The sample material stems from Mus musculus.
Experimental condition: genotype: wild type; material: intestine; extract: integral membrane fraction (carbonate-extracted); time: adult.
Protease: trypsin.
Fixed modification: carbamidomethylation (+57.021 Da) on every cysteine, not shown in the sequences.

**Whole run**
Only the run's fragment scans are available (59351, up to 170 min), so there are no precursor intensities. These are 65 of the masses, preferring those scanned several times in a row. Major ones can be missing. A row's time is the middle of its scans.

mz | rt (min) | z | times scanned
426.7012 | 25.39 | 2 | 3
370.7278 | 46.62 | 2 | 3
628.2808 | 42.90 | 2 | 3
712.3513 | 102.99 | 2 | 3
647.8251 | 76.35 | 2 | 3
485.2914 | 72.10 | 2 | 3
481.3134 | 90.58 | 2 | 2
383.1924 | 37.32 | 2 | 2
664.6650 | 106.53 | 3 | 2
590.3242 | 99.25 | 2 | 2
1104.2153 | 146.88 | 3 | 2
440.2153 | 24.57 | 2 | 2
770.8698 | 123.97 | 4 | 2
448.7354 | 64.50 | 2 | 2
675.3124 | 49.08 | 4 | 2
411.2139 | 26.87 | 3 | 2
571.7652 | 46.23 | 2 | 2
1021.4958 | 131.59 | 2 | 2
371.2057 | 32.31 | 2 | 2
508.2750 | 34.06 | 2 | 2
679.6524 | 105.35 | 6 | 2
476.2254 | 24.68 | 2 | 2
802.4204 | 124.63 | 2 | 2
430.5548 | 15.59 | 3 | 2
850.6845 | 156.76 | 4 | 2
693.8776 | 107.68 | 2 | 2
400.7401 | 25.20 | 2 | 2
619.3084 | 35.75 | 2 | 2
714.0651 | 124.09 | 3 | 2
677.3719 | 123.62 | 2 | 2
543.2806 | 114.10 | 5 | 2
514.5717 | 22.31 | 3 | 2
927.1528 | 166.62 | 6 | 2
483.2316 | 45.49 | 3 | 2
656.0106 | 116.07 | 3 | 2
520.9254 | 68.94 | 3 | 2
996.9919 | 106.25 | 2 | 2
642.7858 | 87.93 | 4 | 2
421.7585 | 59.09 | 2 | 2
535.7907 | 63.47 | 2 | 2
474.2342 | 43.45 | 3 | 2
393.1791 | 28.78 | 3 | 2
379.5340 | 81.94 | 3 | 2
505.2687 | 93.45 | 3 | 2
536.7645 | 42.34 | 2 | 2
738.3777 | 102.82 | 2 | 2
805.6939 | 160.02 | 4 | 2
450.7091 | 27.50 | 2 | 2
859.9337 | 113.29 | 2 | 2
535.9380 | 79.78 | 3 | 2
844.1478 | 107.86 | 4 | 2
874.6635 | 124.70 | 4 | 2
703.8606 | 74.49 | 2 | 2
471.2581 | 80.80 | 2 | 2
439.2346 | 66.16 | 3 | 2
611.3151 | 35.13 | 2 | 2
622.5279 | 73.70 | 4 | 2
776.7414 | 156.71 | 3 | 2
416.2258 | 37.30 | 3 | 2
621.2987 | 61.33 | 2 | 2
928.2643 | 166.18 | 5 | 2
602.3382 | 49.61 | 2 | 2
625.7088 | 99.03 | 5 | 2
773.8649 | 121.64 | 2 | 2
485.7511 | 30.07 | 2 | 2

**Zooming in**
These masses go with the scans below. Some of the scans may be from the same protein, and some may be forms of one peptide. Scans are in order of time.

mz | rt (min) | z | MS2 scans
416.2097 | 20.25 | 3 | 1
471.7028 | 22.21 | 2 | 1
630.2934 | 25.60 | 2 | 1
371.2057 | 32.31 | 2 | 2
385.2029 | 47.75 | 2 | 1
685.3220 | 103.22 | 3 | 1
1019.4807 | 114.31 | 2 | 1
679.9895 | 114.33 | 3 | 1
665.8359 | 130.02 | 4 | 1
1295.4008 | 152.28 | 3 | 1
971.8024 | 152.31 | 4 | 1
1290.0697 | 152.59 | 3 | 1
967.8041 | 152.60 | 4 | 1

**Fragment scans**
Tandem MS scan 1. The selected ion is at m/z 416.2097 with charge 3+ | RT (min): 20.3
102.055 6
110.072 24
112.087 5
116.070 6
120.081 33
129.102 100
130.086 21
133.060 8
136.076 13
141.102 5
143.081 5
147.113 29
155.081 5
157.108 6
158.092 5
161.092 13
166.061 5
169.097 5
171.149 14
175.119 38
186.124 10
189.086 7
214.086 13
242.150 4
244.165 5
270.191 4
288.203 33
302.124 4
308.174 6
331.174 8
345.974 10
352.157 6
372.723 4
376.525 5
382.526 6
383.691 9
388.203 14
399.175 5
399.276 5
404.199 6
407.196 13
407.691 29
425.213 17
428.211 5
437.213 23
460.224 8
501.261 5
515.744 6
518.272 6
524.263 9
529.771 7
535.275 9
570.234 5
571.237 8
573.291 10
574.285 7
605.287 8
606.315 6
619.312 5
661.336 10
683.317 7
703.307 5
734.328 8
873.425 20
Annotated peaks: 175.119 [y1+], 425.213 [y3+], 661.336 [y5+], 331.174 [y5++], 873.425 [y7+], 437.213 [y7++], 501.261 [y8++], 529.771 [y9++], 573.291 [y10++], 382.526 [y10+++], 189.086 [b2+], 157.108 [y1-H2O+], 158.092 [y1-NH3+], 428.211 [y7-H2O++], 161.092 [a2+], 110.072 [imm H], 112.087 [imm R-NH3], 136.076 [imm Y]
ID: TSGKPDHVYSR (almost certain)
Protein: Glutathione hydrolase 1 proenzyme (Ggt1, Q60928)

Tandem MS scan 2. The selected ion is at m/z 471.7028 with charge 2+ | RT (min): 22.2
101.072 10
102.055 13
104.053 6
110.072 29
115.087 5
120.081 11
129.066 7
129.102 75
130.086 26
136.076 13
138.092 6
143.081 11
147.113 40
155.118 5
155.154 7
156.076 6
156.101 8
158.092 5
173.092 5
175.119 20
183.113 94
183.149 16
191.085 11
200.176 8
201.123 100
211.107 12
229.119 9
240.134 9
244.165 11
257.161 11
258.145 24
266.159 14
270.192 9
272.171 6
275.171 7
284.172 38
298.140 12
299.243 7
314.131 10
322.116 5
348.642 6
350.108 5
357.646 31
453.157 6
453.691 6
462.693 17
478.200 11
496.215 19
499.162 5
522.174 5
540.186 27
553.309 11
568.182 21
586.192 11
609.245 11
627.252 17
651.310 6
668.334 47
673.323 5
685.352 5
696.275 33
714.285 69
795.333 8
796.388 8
Annotated peaks: no assignments
ID: unidentified

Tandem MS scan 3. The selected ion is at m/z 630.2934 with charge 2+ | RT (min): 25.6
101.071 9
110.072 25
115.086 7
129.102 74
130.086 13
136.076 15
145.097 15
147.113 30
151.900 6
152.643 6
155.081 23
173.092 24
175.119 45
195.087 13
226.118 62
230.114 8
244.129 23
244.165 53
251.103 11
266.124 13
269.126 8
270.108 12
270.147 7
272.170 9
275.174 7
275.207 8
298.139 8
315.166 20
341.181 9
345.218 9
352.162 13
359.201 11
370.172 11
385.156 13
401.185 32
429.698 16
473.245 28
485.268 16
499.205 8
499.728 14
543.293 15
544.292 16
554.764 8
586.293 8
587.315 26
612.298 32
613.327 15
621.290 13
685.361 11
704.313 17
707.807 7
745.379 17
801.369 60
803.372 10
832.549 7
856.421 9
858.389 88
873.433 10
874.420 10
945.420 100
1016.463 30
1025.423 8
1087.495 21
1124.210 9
Annotated peaks: 175.119 [y1+], 272.170 [y2+], 359.201 [y3+], 473.245 [y5+], 704.313 [y7+], 801.369 [y8+], 401.185 [y8++], 858.389 [y9+], 429.698 [y9++], 945.420 [y10+], 1016.463 [y11+], 1087.495 [y12+], 173.092 [b2+], 244.129 [b3+], 315.166 [b4+], 499.728 [y11-H2O++], 155.081 [b2-H2O+], 226.118 [b3-H2O+], 145.097 [a2+], 621.290 [parent-H2O++], 230.114 [internal AAS]
ID: ATAASGPCAGGSPR (almost certain)
Protein: Nucleoporin NDC1 (Ndc1, Q8VCB1)

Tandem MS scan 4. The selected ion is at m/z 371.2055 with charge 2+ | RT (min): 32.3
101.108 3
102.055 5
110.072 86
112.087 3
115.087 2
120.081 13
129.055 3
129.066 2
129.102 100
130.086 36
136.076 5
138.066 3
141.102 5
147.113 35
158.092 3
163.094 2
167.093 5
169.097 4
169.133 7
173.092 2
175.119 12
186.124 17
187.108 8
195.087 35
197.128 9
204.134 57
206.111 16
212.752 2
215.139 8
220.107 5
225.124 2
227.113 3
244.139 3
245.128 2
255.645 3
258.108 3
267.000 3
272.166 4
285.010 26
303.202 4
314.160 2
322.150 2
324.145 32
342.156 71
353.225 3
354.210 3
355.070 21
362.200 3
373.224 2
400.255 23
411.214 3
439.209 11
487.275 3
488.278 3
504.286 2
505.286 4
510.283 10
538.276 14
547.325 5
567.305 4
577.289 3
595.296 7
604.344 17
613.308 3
Annotated peaks: 147.113 [y1+], 204.134 [y2+], 303.202 [y3+], 400.255 [y4+], 547.325 [y5+], 604.344 [y6+], 195.087 [b2+], 342.156 [b3+], 439.209 [b4+], 220.107 [b4++], 538.276 [b5+], 595.296 [b6+], 129.102 [y1-H2O+], 130.086 [y1-NH3+], 186.124 [y2-H2O+], 187.108 [y2-NH3+], 324.145 [b3-H2O+], 577.289 [b6-H2O+], 167.093 [a2+], 314.160 [a3+], 411.214 [a4+], 510.283 [a5+], 567.305 [a6+], 362.200 [parent-H2O++], 169.133 [internal PV-CO], 197.128 [internal PV], 245.128 [internal FP], 101.108 [imm K], 110.072 [imm H], 120.081 [imm F]
ID: HGFPVGK (almost certain)
Protein: Glutathione hydrolase 1 proenzyme (Ggt1, Q60928)

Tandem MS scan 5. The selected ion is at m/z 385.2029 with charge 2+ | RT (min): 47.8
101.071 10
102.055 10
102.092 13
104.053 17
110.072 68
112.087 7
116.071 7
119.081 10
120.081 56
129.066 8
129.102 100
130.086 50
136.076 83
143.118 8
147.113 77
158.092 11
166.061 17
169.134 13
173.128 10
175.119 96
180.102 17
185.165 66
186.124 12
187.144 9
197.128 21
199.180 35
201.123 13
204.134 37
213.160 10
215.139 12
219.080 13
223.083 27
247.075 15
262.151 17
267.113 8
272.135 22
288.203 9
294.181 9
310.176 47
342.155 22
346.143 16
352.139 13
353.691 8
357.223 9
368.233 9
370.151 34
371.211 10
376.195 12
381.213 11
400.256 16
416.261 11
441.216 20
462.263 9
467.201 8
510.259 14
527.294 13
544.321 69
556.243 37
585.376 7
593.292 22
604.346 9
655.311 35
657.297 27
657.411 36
Compared with scan 4, this peptide measures about 27.99 Da heavier. Recurring here: that scan's y1+, y2+, y4+ and y6+. Shifted by that mass: scan 4's b2+ to 223.083, b3+ to 370.151, b4+ to 467.201.
Annotated peaks: 147.113 [y1+], 204.134 [y2+], 400.256 [y4+], 604.346 [y6+], 166.061 [b1+], 223.083 [b2+], 370.151 [b3+], 467.201 [b4+], 129.102 [y1-H2O+], 130.086 [y1-NH3+], 186.124 [y2-H2O+], 352.139 [b3-H2O+], 342.155 [a3+], 376.195 [parent-H2O++], 110.072 [imm H], 120.081 [imm F]
ID: [Formyl]-HGFPVGK (highly likely)
Protein: Glutathione hydrolase 1 proenzyme (Ggt1, Q60928)

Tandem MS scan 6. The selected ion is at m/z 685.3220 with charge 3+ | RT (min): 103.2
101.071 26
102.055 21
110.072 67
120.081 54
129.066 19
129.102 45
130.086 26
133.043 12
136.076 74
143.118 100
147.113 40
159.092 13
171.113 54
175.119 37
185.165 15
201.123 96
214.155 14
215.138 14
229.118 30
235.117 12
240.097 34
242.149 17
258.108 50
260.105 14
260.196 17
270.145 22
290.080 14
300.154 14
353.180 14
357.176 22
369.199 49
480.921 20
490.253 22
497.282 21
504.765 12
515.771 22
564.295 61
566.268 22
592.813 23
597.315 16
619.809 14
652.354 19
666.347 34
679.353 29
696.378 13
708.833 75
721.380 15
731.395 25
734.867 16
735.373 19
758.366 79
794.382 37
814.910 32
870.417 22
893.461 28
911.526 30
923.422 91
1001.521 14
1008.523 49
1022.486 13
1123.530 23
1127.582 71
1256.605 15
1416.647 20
Annotated peaks: 175.119 [y1+], 566.268 [y4+], 679.353 [y5+], 794.382 [y6+], 923.422 [y7+], 1022.486 [y8+], 1123.530 [y9+], 229.118 [b2+], 357.176 [b3+], 201.123 [a2+], 240.097 [internal EAG-H2O], 258.108 [internal EAG], 101.071 [imm Q], 102.055 [imm E], 136.076 [imm Y]
ID: DIQEAGGIM[Oxidation]TVEDLNNYR (almost certain)
Protein: Glutathione hydrolase 1 proenzyme (Ggt1, Q60928)

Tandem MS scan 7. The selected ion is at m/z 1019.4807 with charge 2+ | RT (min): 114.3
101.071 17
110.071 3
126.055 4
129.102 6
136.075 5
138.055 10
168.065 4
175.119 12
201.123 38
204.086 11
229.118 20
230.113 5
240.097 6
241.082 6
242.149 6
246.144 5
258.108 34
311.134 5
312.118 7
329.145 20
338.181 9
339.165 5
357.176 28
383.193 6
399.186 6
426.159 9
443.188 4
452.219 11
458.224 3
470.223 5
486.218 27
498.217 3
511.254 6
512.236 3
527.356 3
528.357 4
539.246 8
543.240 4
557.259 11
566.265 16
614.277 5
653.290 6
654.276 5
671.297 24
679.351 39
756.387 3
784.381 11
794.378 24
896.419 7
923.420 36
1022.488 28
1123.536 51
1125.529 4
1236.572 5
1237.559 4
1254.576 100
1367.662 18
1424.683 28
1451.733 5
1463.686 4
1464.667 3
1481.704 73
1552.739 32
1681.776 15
Compared with scan 6, the neutral mass is about 16.00 Da lighter. Recurring here: scan 6's b3+, y1+, y4+, y5+, y6+, y7+, y8+ and y9+.
Annotated peaks: 175.119 [y1+], 338.181 [y2+], 566.265 [y4+], 679.351 [y5+], 794.378 [y6+], 923.420 [y7+], 1022.488 [y8+], 1123.536 [y9+], 1254.576 [y10+], 1367.662 [y11+], 1424.683 [y12+], 1481.704 [y13+], 1552.739 [y14+], 1681.776 [y15+], 229.118 [b2+], 357.176 [b3+], 486.218 [b4+], 557.259 [b5+], 614.277 [b6+], 671.297 [b7+], 784.381 [b8+], 1236.572 [y10-H2O+], 1237.559 [y10-NH3+], 1463.686 [y13-H2O+], 1464.667 [y13-NH3+], 896.419 [y16-H2O++], 339.165 [b3-H2O+], 539.246 [b5-H2O+], 653.290 [b7-H2O+], 654.276 [b7-NH3+], 201.123 [a2+], 458.224 [a4+], 756.387 [a8+], 230.113 [internal QE-CO], 240.097 [internal QE-H2O], 242.149 [internal IQ], 258.108 [internal QE], 311.134 [internal QEA-H2O], 329.145 [internal QEA], 101.071 [imm Q], 136.075 [imm Y]
ID: DIQEAGGIMTVEDLNNYR (almost certain)
Protein: Glutathione hydrolase 1 proenzyme (Ggt1, Q60928)

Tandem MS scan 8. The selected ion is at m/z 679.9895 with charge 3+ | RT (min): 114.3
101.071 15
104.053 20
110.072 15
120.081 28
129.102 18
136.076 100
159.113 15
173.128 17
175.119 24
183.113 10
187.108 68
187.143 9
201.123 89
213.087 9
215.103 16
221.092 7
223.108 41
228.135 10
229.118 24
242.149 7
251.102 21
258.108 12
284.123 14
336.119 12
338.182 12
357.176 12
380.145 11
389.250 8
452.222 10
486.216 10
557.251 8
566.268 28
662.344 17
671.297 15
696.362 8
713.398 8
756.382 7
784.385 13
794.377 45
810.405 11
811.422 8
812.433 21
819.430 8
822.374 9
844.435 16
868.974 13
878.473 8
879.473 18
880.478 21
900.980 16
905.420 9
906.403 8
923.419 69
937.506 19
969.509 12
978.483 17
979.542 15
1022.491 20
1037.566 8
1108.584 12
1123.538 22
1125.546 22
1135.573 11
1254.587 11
Same neutral mass as scan 7, at another charge and at about the same time. The peaks in common include scan 7's y1+, y2+, y4+, y6+, y7+, y8+, y9+ and y10+.
Annotated peaks: 175.119 [y1+], 338.182 [y2+], 452.222 [y3+], 566.268 [y4+], 794.377 [y6+], 923.419 [y7+], 1022.491 [y8+], 1123.538 [y9+], 1254.587 [y10+], 905.420 [y16++], 229.118 [b2+], 357.176 [b3+], 486.216 [b4+], 557.251 [b5+], 671.297 [b7+], 784.385 [b8+], 906.403 [y7-NH3+], 201.123 [a2+], 756.382 [a8+], 228.135 [internal LN], 242.149 [internal IQ], 258.108 [internal QE], 101.071 [imm Q], 104.053 [imm M], 136.076 [imm Y]
ID: DIQEAGGIMTVEDLNNYR (almost certain)
Protein: Glutathione hydrolase 1 proenzyme (Ggt1, Q60928)

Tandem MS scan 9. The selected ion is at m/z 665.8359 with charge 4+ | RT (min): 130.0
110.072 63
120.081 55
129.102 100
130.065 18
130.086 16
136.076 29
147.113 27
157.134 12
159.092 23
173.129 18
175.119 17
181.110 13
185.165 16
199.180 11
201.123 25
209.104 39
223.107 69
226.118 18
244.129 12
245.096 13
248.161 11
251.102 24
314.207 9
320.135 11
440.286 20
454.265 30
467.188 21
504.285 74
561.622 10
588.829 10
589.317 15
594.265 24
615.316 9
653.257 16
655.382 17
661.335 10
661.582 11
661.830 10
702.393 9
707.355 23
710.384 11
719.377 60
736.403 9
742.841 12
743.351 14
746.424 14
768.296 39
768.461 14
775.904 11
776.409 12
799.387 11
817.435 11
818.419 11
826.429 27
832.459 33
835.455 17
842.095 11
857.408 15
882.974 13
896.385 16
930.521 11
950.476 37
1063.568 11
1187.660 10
Annotated peaks: 147.113 [y1+], 835.455 [y7+], 950.476 [y8+], 743.351 [b7+], 129.102 [y1-H2O+], 130.086 [y1-NH3+], 817.435 [y7-H2O+], 818.419 [y7-NH3+], 719.377 [y13-H2O++], 661.335 [parent-H2O++++], 661.582 [parent-NH3++++], 120.081 [imm F], 136.076 [imm Y], 661.830 [parent-NH3++++ M+1]
ID: TINGEDILFAMSTLGFDSYVEPLK (about even)
Protein: Nuclear transcription factor Y subunit beta (Nfyb, P63139), if the peptide is right

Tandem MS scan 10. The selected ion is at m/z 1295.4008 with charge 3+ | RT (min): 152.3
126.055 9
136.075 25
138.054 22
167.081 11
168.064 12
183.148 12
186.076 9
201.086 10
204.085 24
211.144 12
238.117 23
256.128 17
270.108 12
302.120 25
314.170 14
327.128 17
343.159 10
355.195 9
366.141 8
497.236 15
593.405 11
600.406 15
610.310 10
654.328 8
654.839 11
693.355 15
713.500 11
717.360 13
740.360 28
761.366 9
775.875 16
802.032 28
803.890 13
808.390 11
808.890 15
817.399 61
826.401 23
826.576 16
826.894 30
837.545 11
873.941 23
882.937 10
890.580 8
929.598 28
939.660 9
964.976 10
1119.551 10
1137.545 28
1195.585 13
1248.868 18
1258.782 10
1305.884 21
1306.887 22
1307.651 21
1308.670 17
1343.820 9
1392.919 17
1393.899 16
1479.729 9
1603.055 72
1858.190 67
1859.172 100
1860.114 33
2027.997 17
Annotated peaks: 600.406 [y5+], 713.500 [y6+], 826.576 [y7+], 939.660 [y8+], 1248.868 [y11+], 1305.884 [y12+], 1392.919 [y13+], 1603.055 [y15+], 802.032 [y15++], 837.545 [y16++], 1858.190 [y18+], 929.598 [y18++], 201.086 [b2+], 314.170 [b3+], 693.355 [b6+], 1137.545 [b10+], 1307.651 [b12+], 654.328 [b12++], 1479.729 [b14+], 740.360 [b14++], 775.875 [b15++], 826.401 [b16++], 882.937 [b17++], 1119.551 [b10-H2O+], 817.399 [b16-H2O++], 873.941 [b17-H2O++], 183.148 [internal PL-CO], 211.144 [internal PL], 238.117 [internal PSA-H2O], 256.128 [internal PSA], 343.159 [internal GLGD], 355.195 [internal VPSA], 136.075 [imm Y], 1306.887 [y12+ M+1]
ID: AELIEHPM[Oxidation]SIGLGDATLYVPSAPLSGPVLILILNILK (almost certain)
Protein: Glutathione hydrolase 1 proenzyme (Ggt1, Q60928)

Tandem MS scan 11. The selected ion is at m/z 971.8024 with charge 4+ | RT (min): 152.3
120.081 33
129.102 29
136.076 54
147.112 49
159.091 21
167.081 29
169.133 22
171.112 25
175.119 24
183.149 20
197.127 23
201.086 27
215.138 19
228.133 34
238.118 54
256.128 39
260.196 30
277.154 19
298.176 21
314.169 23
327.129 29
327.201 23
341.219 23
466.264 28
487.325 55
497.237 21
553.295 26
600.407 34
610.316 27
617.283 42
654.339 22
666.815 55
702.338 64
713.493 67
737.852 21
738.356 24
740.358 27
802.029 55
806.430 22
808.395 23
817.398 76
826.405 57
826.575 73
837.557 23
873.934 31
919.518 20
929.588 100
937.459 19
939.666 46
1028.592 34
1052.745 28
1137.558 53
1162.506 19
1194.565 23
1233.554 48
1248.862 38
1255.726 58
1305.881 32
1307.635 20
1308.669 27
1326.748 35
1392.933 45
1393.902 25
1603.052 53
The same neutral mass as scan 10, in a different charge state and at about the same time. The peaks in common include that scan's y8+, y11+, y12+, y13+, y15+, y15++, y16++ and y18++.
Annotated peaks: 147.112 [y1+], 260.196 [y2+], 487.325 [y4+], 600.407 [y5+], 713.493 [y6+], 826.575 [y7+], 939.666 [y8+], 1052.745 [y9+], 1248.862 [y11+], 1305.881 [y12+], 1392.933 [y13+], 1603.052 [y15+], 802.029 [y15++], 837.557 [y16++], 929.588 [y18++], 201.086 [b2+], 314.169 [b3+], 937.459 [b8+], 1137.558 [b10+], 1194.565 [b11+], 654.339 [b12++], 740.358 [b14++], 826.405 [b16++], 129.102 [y1-H2O+], 817.398 [b16-H2O++], 873.934 [b17-H2O++], 169.133 [internal VP-CO], 171.112 [internal IG], 197.127 [internal VP], 215.138 [internal TL], 228.133 [internal LN], 238.118 [internal PSA-H2O], 256.128 [internal PSA], 277.154 [internal LY], 298.176 [internal PLS], 341.219 [internal ILN], 466.264 [internal PSAPL], 553.295 [internal PSAPLS], 136.076 [imm Y]
ID: AELIEHPM[Oxidation]SIGLGDATLYVPSAPLSGPVLILILNILK (almost certain)
Protein: Glutathione hydrolase 1 proenzyme (Ggt1, Q60928)

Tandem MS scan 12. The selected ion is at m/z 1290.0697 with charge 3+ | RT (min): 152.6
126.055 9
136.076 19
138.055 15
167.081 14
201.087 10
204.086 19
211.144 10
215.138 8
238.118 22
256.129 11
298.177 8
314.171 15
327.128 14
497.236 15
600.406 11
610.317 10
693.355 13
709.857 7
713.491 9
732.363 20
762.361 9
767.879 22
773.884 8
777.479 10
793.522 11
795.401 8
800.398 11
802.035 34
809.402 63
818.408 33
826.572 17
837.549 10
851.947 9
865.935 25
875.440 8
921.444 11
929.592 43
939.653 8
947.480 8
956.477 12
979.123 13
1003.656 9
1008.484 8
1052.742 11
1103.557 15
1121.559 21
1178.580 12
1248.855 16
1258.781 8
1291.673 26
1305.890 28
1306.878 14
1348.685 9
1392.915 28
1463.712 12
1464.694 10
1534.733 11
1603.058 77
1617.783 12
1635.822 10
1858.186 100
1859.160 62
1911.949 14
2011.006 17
Compared with scan 11, this peptide measures about 15.99 Da lighter. Recurring here: scan 11's y9+, y11+, y12+, y13+, y15+, y15++, y16++ and y18++. Shifted by that mass, divided by the ion's charge: that scan's b8+ to 921.444, b10+ to 1121.559, b11+ to 1178.580, b14++ to 732.363, b16++ to 818.408.
Annotated peaks: 600.406 [y5+], 713.491 [y6+], 826.572 [y7+], 939.653 [y8+], 1052.742 [y9+], 1248.855 [y11+], 1305.890 [y12+], 1392.915 [y13+], 1603.058 [y15+], 802.035 [y15++], 837.549 [y16++], 1858.186 [y18+], 929.592 [y18++], 979.123 [y19++], 201.087 [b2+], 314.171 [b3+], 693.355 [b6+], 921.444 [b8+], 1008.484 [b9+], 1121.559 [b10+], 1178.580 [b11+], 1291.673 [b12+], 1348.685 [b13+], 1463.712 [b14+], 732.363 [b14++], 1534.733 [b15+], 767.879 [b15++], 1635.822 [b16+], 818.408 [b16++], 1911.949 [b18+], 956.477 [b18++], 2011.006 [b19+], 793.522 [y15-NH3++], 1103.557 [b10-H2O+], 1617.783 [b16-H2O+], 809.402 [b16-H2O++], 865.935 [b17-H2O++], 947.480 [b18-H2O++], 211.144 [internal PL], 215.138 [internal TL], 238.118 [internal PSA-H2O], 256.129 [internal PSA], 298.177 [internal PLS], 136.076 [imm Y]
ID: AELIEHPMSIGLGDATLYVPSAPLSGPVLILILNILK (almost certain)
Protein: Glutathione hydrolase 1 proenzyme (Ggt1, Q60928)

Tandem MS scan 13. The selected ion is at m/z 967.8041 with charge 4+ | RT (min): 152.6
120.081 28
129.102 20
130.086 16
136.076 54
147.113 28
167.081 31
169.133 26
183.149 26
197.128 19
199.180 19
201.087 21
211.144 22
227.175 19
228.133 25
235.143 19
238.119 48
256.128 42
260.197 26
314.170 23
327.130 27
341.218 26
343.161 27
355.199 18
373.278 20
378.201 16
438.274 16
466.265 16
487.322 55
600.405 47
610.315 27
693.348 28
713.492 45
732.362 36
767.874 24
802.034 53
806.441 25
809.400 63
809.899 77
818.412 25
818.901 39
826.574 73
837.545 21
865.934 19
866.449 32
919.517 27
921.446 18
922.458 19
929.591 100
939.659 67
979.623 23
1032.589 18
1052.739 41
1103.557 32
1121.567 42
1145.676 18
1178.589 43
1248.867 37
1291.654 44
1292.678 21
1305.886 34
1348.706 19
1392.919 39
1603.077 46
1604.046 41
The same neutral mass as scan 12, at another charge and at about the same time. Recurring here: that scan's y9+, y11+, y12+, y13+, y15+, y15++, y16++ and y18++.
Annotated peaks: 147.113 [y1+], 260.197 [y2+], 373.278 [y3+], 487.322 [y4+], 600.405 [y5+], 713.492 [y6+], 826.574 [y7+], 939.659 [y8+], 1052.739 [y9+], 1248.867 [y11+], 1305.886 [y12+], 1392.919 [y13+], 1603.077 [y15+], 802.034 [y15++], 837.545 [y16++], 929.591 [y18++], 201.087 [b2+], 314.170 [b3+], 693.348 [b6+], 921.446 [b8+], 1121.567 [b10+], 1178.589 [b11+], 1291.654 [b12+], 1348.706 [b13+], 732.362 [b14++], 767.874 [b15++], 818.412 [b16++], 129.102 [y1-H2O+], 130.086 [y1-NH3+], 1103.557 [b10-H2O+], 809.400 [b16-H2O++], 865.934 [b17-H2O++], 169.133 [internal VP-CO], 183.149 [internal PL-CO], 197.128 [internal VP], 199.180 [internal LI-CO], 211.144 [internal PL], 227.175 [internal LI], 228.133 [internal LN], 238.119 [internal PSA-H2O], 256.128 [internal PSA], 341.218 [internal ILN], 343.161 [internal GLGD], 355.199 [internal VPSA], 378.201 [internal TLY], 466.265 [internal PSAPL], 136.076 [imm Y], 809.899 [b16-H2O++ M+1], 922.458 [b8+ M+1]
ID: AELIEHPMSIGLGDATLYVPSAPLSGPVLILILNILK (almost certain)
Protein: Glutathione hydrolase 1 proenzyme (Ggt1, Q60928)

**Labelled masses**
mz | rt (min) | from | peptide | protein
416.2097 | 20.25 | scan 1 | TSGKPDHVYSR | Ggt1
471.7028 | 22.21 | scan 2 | not assigned | -
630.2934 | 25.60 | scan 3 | ATAASGPCAGGSPR | Ndc1
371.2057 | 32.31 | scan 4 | HGFPVGK | Ggt1
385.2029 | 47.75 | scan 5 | [Formyl]-HGFPVGK | Ggt1
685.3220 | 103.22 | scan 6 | DIQEAGGIM[Oxidation]TVEDLNNYR | Ggt1
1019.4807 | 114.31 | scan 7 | DIQEAGGIMTVEDLNNYR | Ggt1
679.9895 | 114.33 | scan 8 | DIQEAGGIMTVEDLNNYR | Ggt1
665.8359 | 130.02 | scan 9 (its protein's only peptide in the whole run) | TINGEDILFAMSTLGFDSYVEPLK (uncertain) | Nfyb, if the peptide is right (rests on one peptide)
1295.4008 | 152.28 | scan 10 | AELIEHPM[Oxidation]SIGLGDATLYVPSAPLSGPVLILILNILK | Ggt1
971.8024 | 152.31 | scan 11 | AELIEHPM[Oxidation]SIGLGDATLYVPSAPLSGPVLILILNILK | Ggt1
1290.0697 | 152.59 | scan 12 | AELIEHPMSIGLGDATLYVPSAPLSGPVLILILNILK | Ggt1
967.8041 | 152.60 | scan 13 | AELIEHPMSIGLGDATLYVPSAPLSGPVLILILNILK | Ggt1

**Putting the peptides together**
- Scans 1, 4, 5, 6, 7, 8, 10, 11, 12 and 13: 4 peptides of Glutathione hydrolase 1 proenzyme (Ggt1, Q60928). These scans cover residues 29-39, 165-171 and 239-293 of its 568 residues.